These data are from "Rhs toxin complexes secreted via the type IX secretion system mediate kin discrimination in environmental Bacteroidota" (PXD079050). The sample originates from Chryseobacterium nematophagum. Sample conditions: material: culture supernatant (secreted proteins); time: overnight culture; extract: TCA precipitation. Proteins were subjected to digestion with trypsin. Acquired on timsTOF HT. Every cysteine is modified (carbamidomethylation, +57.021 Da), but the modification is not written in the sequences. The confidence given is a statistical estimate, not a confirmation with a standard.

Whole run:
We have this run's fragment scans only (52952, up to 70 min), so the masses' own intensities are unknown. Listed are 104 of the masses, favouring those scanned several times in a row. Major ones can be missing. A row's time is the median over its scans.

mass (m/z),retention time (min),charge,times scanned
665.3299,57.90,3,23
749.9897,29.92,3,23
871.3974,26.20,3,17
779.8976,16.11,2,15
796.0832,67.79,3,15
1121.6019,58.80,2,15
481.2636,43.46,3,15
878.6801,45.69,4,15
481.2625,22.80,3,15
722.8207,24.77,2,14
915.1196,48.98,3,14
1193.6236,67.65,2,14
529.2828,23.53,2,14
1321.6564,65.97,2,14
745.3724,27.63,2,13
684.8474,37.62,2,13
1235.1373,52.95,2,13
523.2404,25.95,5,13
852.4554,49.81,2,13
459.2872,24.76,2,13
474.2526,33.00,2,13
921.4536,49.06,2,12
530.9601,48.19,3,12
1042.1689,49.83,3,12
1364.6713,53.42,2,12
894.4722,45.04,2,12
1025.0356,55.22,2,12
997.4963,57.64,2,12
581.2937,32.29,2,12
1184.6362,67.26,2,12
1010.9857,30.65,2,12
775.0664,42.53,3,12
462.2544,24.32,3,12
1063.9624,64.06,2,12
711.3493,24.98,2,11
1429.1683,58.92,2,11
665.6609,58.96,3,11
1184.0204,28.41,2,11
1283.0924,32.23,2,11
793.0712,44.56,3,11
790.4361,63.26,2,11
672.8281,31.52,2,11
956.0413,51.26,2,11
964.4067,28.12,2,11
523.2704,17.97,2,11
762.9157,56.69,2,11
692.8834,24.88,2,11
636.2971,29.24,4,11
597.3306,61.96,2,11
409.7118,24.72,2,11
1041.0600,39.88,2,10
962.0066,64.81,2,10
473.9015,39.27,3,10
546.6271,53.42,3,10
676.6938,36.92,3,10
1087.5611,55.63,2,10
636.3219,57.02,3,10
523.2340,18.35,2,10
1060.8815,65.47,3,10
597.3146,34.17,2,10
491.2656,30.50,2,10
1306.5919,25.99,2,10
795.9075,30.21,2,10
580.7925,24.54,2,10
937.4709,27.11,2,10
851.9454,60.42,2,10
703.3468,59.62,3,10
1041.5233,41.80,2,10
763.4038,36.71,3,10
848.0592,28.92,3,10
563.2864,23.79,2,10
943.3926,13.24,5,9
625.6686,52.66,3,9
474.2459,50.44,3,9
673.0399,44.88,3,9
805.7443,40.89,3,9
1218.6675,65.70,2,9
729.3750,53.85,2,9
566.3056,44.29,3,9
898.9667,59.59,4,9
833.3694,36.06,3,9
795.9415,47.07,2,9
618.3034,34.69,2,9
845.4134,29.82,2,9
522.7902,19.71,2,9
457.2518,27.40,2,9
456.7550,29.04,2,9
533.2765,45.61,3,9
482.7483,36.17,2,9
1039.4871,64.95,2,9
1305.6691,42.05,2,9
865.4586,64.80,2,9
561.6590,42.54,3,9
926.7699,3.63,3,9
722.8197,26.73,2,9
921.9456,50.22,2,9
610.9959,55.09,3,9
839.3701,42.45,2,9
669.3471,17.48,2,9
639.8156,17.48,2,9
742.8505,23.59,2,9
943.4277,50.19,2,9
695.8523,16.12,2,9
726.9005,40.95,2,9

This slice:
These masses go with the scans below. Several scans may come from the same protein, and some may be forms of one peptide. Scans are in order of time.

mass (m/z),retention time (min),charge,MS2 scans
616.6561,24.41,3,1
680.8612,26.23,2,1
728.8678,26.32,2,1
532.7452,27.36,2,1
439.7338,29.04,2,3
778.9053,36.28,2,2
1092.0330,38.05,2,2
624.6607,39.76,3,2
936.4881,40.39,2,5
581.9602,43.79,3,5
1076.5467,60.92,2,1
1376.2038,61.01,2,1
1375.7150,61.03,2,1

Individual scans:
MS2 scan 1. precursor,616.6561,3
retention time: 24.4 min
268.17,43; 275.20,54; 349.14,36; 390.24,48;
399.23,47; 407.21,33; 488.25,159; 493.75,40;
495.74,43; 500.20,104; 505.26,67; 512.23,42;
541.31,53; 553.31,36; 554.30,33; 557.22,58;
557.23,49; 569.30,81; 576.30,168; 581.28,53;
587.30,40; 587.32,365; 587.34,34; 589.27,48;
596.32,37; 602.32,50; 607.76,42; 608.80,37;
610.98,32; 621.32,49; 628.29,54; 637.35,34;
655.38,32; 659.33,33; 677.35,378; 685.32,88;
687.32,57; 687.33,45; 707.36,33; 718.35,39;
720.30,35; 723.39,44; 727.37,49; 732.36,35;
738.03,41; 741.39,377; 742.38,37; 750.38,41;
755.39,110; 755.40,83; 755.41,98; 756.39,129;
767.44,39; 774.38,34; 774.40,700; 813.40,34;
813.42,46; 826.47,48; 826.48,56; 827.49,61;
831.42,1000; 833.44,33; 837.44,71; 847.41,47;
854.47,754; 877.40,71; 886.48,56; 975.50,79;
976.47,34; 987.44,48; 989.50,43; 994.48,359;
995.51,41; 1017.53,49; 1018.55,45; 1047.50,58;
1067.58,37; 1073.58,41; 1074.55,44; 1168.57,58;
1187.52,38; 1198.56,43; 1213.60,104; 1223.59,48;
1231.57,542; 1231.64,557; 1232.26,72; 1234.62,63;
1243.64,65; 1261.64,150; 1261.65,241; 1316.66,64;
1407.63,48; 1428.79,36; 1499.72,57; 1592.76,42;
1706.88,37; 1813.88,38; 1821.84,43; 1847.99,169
Proposed peptide: STGNKVPGLYGPTADDKK
Assignment confidence: 0.99
From: Damage-inducible protein DinB (D1632_11055, A0A3M7LDP9)
Fragment annotation: 268.17 -> internal PGL; 275.20 -> y2; 390.24 -> y3; 407.21 -> y8-H2O²⁺; 488.25 -> b5; 500.20 -> internal PTADD; 505.26 -> y4; 569.30 -> b6-H2O; 576.30 -> y5; 587.32 -> b6; 610.98 -> precursor-NH3³⁺; 628.29 -> internal PTADDK; 659.33 -> y6-H2O; 677.35 -> y6; 723.39 -> b8-H2O; 741.39 -> b8; 756.39 -> y7-H2O; 774.40 -> y7; 813.42 -> y8-H2O; 826.48 -> a9; 831.42 -> y8; 837.44 -> b9-NH3; 854.47 -> b9; 976.47 -> y9-H2O; 994.48 -> y9; 1017.53 -> b10; 1074.55 -> b11; 1243.64 -> y12-H2O; 1261.64 -> y12

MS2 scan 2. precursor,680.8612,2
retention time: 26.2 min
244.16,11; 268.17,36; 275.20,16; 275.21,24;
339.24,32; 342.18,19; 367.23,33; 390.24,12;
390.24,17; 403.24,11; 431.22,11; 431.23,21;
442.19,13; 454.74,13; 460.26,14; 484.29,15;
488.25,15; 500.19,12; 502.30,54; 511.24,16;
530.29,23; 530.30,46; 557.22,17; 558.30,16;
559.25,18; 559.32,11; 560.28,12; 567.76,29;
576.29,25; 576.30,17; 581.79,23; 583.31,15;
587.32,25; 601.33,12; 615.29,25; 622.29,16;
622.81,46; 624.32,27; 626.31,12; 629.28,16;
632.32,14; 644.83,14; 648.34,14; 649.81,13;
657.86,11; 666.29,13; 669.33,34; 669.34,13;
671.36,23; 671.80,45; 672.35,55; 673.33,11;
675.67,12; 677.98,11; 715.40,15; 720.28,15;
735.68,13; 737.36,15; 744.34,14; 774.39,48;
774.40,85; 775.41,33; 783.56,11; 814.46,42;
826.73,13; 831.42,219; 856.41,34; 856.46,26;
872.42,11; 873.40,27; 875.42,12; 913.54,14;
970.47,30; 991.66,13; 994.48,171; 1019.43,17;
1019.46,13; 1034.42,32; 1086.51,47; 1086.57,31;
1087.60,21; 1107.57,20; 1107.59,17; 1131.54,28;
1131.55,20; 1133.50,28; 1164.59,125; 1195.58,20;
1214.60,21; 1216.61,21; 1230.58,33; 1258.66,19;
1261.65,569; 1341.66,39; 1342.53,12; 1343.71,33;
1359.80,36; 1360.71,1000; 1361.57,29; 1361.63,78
Compared with scan 1, this peptide measures about 487.24 Da lighter. Shared peaks include that scan's y2, y3, y5, y7, y8, y9 and y12. Shifted by that mass: that scan's b9 to 367.23 (b4 here), b10 to 530.29 (b5 here), b11 to 587.32 (b6 here).
Proposed peptide: VPGLYGPTADDKK
Assignment confidence: 0.99
From: Damage-inducible protein DinB (D1632_11055, A0A3M7LDP9)
Fragment annotation: 268.17 -> internal PGL; 275.21 -> y2; 339.24 -> a4; 367.23 -> b4; 390.24 -> y3; 431.23 -> internal PGLY; 488.25 -> internal PGLYG; 502.30 -> a5; 530.29 -> b5; 558.30 -> y5-H2O; 576.30 -> y5; 587.32 -> b6; 622.81 -> y12-NH3²⁺; 672.35 -> precursor-NH3²⁺; 774.40 -> y7; 831.42 -> y8; 856.46 -> b9; 994.48 -> y9; 1086.51 -> b11; 1107.57 -> y10; 1164.59 -> y11; 1214.60 -> b12; 1261.65 -> y12; 1360.71 -> precursor

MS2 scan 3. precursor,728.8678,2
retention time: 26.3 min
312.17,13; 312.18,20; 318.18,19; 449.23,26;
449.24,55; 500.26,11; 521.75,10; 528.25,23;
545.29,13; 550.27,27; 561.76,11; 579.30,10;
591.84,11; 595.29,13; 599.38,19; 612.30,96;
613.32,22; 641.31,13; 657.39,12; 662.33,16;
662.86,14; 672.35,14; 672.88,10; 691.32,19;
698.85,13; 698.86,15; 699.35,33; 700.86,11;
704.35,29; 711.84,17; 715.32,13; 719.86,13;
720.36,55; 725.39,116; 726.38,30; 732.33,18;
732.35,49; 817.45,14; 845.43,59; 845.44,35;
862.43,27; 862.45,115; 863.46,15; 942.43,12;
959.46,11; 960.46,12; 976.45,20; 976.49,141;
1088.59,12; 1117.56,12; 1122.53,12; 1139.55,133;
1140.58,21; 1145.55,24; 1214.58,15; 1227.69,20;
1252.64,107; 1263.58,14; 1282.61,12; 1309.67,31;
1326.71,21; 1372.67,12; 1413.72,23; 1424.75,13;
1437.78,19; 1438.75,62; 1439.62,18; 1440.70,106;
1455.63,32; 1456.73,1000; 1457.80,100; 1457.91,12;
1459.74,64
Proposed peptide: GFLYNHLYHHR
Assignment confidence: 0.99
From: Damage-inducible protein DinB (D1632_11055, A0A3M7LDP9)
Fragment annotation: 312.18 -> y2; 318.18 -> b3; 449.24 -> y3; 528.25 -> internal LYNH; 561.76 -> y8-NH3²⁺; 595.29 -> b5; 612.30 -> y4; 704.35 -> a6; 715.32 -> b6-NH3; 719.86 -> precursor-H2O²⁺; 720.36 -> precursor-NH3²⁺; 725.39 -> y5; 732.35 -> b6; 845.43 -> b7; 862.45 -> y6; 959.46 -> y7-NH3; 960.46 -> y7-NH3 13C; 976.49 -> y7; 1117.56 -> a9; 1122.53 -> y8-NH3; 1139.55 -> y8; 1145.55 -> b9; 1252.64 -> y9; 1282.61 -> b10; 1456.73 -> precursor

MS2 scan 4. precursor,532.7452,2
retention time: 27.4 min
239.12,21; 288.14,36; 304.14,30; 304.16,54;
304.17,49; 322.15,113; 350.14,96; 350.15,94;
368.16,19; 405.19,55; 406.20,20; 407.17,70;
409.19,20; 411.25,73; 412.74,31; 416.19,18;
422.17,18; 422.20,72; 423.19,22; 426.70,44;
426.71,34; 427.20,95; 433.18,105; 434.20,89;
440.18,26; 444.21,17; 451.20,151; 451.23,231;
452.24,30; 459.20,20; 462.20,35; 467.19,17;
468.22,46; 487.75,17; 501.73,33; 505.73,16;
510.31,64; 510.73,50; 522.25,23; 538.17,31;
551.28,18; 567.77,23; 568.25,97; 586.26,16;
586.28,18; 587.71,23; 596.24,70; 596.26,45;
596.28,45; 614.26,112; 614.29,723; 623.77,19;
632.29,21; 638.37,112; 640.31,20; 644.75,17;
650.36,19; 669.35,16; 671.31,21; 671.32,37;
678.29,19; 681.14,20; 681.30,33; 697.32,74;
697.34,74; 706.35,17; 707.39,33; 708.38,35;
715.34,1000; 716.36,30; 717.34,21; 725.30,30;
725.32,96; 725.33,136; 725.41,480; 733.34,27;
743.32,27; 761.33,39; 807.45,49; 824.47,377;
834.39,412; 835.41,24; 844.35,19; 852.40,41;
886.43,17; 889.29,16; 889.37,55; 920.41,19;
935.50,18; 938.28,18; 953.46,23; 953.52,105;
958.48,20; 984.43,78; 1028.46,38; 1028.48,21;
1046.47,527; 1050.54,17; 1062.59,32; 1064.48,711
Proposed peptide: no peptide assigned

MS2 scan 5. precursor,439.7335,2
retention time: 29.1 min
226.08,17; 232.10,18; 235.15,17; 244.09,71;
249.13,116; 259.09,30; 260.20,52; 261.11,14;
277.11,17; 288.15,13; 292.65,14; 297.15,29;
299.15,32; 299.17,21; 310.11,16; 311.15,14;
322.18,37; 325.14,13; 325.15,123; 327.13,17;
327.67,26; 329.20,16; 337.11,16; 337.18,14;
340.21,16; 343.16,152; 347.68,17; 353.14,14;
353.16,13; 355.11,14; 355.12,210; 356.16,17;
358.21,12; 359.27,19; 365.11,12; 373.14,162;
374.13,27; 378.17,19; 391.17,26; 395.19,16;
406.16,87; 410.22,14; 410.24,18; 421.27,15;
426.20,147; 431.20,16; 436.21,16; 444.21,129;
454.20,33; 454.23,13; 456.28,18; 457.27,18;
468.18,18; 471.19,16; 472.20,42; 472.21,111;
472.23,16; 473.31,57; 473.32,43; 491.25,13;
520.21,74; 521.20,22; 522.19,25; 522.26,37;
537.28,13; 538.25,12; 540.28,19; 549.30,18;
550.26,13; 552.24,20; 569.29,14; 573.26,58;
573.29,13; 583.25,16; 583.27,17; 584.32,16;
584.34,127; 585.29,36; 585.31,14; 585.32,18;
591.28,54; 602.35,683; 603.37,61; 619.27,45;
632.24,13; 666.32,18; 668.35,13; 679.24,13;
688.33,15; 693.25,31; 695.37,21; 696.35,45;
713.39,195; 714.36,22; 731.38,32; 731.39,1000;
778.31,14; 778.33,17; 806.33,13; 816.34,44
Proposed peptide: FEENVLK
Assignment confidence: 0.98
From: Damage-inducible protein DinB (D1632_11055, A0A3M7LDP9)
Fragment annotation: 226.08 -> internal EN-H2O; 244.09 -> internal EN; 249.13 -> a2; 259.09 -> internal EE; 260.20 -> y2; 277.11 -> b2; 325.15 -> internal ENV-H2O; 343.16 -> internal ENV; 355.12 -> internal EEN-H2O; 359.27 -> y3; 373.14 -> internal EEN; 378.17 -> a3; 406.16 -> b3; 456.28 -> y4-NH3; 472.21 -> internal EENV; 473.31 -> y4; 520.21 -> b4; 584.34 -> y5-H2O; 585.32 -> y5-NH3; 591.28 -> a5; 602.35 -> y5; 619.27 -> b5; 713.39 -> y6-H2O; 714.36 -> y6-NH3; 731.39 -> y6

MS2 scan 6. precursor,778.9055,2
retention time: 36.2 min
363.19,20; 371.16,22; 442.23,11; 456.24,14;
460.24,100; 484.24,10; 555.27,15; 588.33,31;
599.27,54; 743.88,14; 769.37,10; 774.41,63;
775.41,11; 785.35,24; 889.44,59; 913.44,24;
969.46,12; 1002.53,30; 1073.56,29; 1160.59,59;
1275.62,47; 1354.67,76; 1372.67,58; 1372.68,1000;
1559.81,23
Proposed peptide: AIPDSALDWKPSEK
Assignment confidence: 0.99
From: Damage-inducible protein DinB (D1632_11055, A0A3M7LDP9)
Fragment annotation: 363.19 -> y3; 371.16 -> internal PDSA; 442.23 -> y4-H2O; 460.24 -> y4; 484.24 -> b5; 555.27 -> b6; 588.33 -> y5; 599.27 -> internal PDSALD; 774.41 -> y6; 889.44 -> y7; 969.46 -> b9; 1002.53 -> y8; 1073.56 -> y9; 1160.59 -> y10; 1275.62 -> y11; 1354.67 -> y12-H2O; 1372.67 -> y12

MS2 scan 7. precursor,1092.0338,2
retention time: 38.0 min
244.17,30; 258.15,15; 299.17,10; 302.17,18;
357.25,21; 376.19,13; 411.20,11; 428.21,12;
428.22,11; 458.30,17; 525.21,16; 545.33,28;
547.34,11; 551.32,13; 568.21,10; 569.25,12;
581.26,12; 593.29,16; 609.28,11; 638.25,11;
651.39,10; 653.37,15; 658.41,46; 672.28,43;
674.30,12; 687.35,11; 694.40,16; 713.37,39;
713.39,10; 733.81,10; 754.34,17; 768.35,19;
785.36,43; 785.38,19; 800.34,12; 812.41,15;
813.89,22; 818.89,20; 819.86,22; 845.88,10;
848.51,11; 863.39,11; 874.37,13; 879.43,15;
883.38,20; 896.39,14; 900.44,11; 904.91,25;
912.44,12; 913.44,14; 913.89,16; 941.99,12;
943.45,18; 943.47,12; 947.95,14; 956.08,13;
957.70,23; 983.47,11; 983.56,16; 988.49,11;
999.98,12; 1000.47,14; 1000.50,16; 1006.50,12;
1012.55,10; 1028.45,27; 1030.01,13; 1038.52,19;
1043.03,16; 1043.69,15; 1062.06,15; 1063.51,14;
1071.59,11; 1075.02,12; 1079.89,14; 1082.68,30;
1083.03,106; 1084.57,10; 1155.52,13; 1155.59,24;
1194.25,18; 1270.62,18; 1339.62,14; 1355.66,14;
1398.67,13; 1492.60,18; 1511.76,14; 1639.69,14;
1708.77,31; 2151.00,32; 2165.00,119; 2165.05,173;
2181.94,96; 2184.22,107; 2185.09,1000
Proposed peptide: NALEEDIQDGDHSTLSTIPK
Assignment confidence: 0.99
From: nicotinate-nucleotide diphosphorylase (carboxylating) (nadC, A0A3M7TBP7)
Fragment annotation: 244.17 -> y2; 299.17 -> b3; 357.25 -> y3; 428.21 -> b4; 458.30 -> y4; 545.33 -> y5; 658.41 -> y6; 672.28 -> b6; 768.35 -> b7-NH3; 785.36 -> b7; 813.89 -> y15²⁺; 819.86 -> b15²⁺; 863.39 -> b16²⁺; 896.39 -> b8-NH3; 904.91 -> b17-H2O²⁺; 913.44 -> b8; 913.89 -> b17²⁺; 983.56 -> y9; 1028.45 -> b9; 1083.03 -> precursor-H2O²⁺; 1155.59 -> y11; 1270.62 -> y12; 1398.67 -> y13; 1511.76 -> y14

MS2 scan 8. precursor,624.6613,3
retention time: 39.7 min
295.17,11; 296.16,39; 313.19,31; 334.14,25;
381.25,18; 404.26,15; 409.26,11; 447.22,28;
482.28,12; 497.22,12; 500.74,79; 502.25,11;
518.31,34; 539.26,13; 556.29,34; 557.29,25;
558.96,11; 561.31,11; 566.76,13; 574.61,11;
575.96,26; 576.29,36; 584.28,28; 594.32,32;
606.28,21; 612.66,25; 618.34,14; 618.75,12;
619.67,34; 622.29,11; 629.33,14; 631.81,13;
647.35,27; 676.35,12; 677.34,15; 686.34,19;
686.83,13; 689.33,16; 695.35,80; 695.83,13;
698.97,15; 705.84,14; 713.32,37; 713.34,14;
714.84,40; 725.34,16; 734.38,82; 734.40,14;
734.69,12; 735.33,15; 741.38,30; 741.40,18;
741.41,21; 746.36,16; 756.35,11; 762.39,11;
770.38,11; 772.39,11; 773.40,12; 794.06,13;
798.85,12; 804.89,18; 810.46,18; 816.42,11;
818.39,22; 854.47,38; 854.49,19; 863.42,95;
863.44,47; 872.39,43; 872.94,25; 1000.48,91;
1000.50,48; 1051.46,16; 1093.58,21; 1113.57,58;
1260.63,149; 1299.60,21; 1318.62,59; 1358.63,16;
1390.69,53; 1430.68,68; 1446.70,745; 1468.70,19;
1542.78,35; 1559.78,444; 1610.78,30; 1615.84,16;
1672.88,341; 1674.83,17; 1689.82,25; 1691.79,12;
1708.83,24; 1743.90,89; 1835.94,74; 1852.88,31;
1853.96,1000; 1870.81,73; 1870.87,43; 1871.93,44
Proposed peptide: QALLGEFLHESENTRK
Assignment confidence: 0.99
From: Damage-inducible protein DinB (D1632_11055, A0A3M7LDP9)
Fragment annotation: 295.17 -> b3-H2O; 296.16 -> b3-NH3; 313.19 -> b3; 334.14 -> internal GEF; 404.26 -> y3; 500.74 -> y8²⁺; 518.31 -> y4; 557.29 -> y9²⁺; 594.32 -> b6-H2O; 629.33 -> y5-H2O; 647.35 -> y5; 686.34 -> y11-H2O²⁺; 686.83 -> y11-NH3²⁺; 695.35 -> y11²⁺; 714.84 -> y12-H2O²⁺; 734.38 -> y6; 741.40 -> b7-H2O; 854.47 -> b8-H2O; 863.42 -> y7; 863.44 -> b15²⁺; 1000.48 -> y8; 1113.57 -> y9; 1260.63 -> y10; 1446.70 -> y12; 1468.70 -> b13; 1542.78 -> y13-NH3; 1559.78 -> y13; 1672.88 -> y14; 1708.83 -> b15-NH3; 1743.90 -> y15

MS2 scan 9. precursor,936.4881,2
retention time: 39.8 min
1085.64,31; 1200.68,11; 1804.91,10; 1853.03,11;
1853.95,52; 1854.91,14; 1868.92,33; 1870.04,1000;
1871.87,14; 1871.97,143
Proposed peptide: QALLGEFLHESENTRK
Assignment confidence: 0.60
From: Damage-inducible protein DinB (D1632_11055, A0A3M7LDP9), if the peptide is right
Fragment annotation: 1871.97 -> precursor

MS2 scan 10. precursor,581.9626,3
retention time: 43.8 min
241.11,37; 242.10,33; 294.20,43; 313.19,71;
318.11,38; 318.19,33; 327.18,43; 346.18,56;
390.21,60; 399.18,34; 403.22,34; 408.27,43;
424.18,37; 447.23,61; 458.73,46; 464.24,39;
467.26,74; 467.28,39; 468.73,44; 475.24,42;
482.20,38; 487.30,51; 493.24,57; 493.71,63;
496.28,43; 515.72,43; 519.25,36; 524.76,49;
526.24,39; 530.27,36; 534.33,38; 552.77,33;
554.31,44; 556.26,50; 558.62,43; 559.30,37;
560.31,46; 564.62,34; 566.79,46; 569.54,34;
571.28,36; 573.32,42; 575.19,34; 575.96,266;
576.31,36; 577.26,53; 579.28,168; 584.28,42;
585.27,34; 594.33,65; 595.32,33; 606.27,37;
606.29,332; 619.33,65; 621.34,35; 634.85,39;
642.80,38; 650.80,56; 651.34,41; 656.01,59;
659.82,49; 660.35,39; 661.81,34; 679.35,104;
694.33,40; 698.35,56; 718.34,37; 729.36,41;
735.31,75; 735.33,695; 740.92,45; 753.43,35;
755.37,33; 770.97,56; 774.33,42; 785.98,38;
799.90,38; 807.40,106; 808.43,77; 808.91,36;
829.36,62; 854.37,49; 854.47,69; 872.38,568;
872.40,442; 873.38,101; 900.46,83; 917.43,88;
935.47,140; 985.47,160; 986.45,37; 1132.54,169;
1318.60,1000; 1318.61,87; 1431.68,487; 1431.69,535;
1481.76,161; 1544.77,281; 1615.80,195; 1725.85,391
Compared with scan 8, this peptide measures about 128.10 Da lighter. Shared peaks include that scan's b3. Moved by the same mass: scan 8's y4 to 390.21 (y3 here), y5 to 519.25 (y4 here), y6 to 606.29 (y5 here), y7 to 735.33 (y6 here), y8 to 872.38 (y7 here).
Proposed peptide: QALLGEFLHESENTR
Assignment confidence: 0.99
From: Damage-inducible protein DinB (D1632_11055, A0A3M7LDP9)
Fragment annotation: 313.19 -> b3; 390.21 -> y3; 493.24 -> y8²⁺; 496.28 -> b9-H2O²⁺; 519.25 -> y4; 575.96 -> precursor-H2O³⁺; 594.33 -> b6-H2O; 595.32 -> b6-NH3; 606.29 -> y5; 650.80 -> y11-H2O²⁺; 735.33 -> y6; 799.90 -> y14-NH3²⁺; 854.37 -> y7-H2O; 854.47 -> b8-H2O; 872.38 -> y7; 985.47 -> y8; 1132.54 -> y9; 1318.60 -> y11; 1431.68 -> y12; 1544.77 -> y13; 1615.80 -> y14

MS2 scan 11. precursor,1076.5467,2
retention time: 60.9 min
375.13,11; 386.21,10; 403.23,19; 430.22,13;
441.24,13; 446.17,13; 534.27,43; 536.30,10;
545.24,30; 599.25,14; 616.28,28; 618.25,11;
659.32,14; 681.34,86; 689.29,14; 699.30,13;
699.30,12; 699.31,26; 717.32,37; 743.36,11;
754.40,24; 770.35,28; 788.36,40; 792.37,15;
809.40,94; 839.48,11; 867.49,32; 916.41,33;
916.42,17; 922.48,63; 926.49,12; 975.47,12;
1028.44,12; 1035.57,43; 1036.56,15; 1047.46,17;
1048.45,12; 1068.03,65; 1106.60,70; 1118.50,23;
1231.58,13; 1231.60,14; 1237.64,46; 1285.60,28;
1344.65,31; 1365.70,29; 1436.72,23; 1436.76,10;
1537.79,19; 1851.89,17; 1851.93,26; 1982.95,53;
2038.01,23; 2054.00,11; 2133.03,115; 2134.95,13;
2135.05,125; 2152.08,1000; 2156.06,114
Proposed peptide: LPETIAELGDGNGLLSSYFR
Assignment confidence: 0.60
From: Uncharacterized protein (D1632_16540, A0A3M7L5Q1), if the peptide is right
Fragment annotation: 441.24 -> b4; 536.30 -> b5-H2O; 659.32 -> y5; 754.40 -> b7; 867.49 -> b8; 1068.03 -> precursor-NH3²⁺; 1285.60 -> y12
Another precursor seems to contribute: VAMQDATAQMALLQFMQAGK (2+), giving 545.24 -> b5; 616.28 -> b6; 681.34 -> y6; 717.32 -> b7; 788.36 -> b8; 809.40 -> y7; 916.42 -> b9; 922.48 -> y8; 1035.57 -> y9; 1047.46 -> b10; 1106.60 -> y10; 1118.50 -> b11; 1231.58 -> b12; 1237.64 -> y11; 1365.70 -> y12; 1537.79 -> y14; 1982.95 -> y18; 2054.00 -> y19

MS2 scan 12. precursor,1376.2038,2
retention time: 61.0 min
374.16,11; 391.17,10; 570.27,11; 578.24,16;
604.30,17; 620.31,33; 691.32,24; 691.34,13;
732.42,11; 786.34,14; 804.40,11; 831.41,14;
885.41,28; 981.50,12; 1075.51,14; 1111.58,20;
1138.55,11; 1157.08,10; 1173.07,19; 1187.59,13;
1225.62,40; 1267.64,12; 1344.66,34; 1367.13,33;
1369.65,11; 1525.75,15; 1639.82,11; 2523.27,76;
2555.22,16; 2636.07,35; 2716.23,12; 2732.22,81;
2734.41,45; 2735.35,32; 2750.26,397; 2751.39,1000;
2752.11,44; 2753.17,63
Proposed peptide: NLPNMSEVIINPQLENIVQNVDEK picked at isotope +1
Assignment confidence: 0.90
From: Uncharacterized protein (D1632_16540, A0A3M7L5Q1)
Fragment annotation: 374.16 -> y3-NH3; 570.27 -> b5; 604.30 -> y5; 786.34 -> b7; 831.41 -> y7; 885.41 -> b8; 1111.58 -> b10; 1187.59 -> y10; 1225.62 -> b11; 1639.82 -> y14; 2523.27 -> y22

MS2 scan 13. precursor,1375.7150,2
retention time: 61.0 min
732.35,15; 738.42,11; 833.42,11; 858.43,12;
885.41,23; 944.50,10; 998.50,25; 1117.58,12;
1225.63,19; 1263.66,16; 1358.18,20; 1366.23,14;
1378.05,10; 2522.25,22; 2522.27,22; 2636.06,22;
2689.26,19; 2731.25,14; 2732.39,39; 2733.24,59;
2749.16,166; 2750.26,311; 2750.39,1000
Proposed peptide: NLPNMSEVIINPQLENIVQNVDEK
Assignment confidence: 0.60
From: Uncharacterized protein (D1632_16540, A0A3M7L5Q1), if the peptide is right
Fragment annotation: 732.35 -> y6; 885.41 -> b8; 944.50 -> y8; 998.50 -> b9; 1225.63 -> b11; 2750.39 -> precursor

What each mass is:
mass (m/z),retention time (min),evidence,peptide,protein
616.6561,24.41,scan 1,STGNKVPGLYGPTADDKK,Damage-inducible protein DinB (A0A3M7LDP9)
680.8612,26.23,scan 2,VPGLYGPTADDKK,Damage-inducible protein DinB (A0A3M7LDP9)
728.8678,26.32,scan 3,GFLYNHLYHHR,Damage-inducible protein DinB (A0A3M7LDP9)
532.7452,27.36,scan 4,no label,-
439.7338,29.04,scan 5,FEENVLK,Damage-inducible protein DinB (A0A3M7LDP9)
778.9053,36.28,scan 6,AIPDSALDWKPSEK,Damage-inducible protein DinB (A0A3M7LDP9)
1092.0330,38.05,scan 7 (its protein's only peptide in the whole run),NALEEDIQDGDHSTLSTIPK,nadC (rests on one peptide)
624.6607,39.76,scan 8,QALLGEFLHESENTRK,Damage-inducible protein DinB (A0A3M7LDP9)
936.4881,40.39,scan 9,QALLGEFLHESENTRK (uncertain),"Damage-inducible protein DinB (A0A3M7LDP9), if the peptide is right"
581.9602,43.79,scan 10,QALLGEFLHESENTR,Damage-inducible protein DinB (A0A3M7LDP9)
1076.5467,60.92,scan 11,LPETIAELGDGNGLLSSYFR (uncertain),"Uncharacterized protein (A0A3M7L5Q1), if the peptide is right"
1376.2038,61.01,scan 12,NLPNMSEVIINPQLENIVQNVDEK picked at isotope +1,Uncharacterized protein (A0A3M7L5Q1)
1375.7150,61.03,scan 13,NLPNMSEVIINPQLENIVQNVDEK (uncertain),"Uncharacterized protein (A0A3M7L5Q1), if the peptide is right"

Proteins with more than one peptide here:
- Scans 1, 2, 3, 5, 6, 8 and 10: 7 peptides of Damage-inducible protein DinB (D1632_11055, A0A3M7LDP9). These scans cover residues 4-19, 23-36, 85-91, 129-139 and 148-165 of its 165 residues. Scan 9 may belong here too.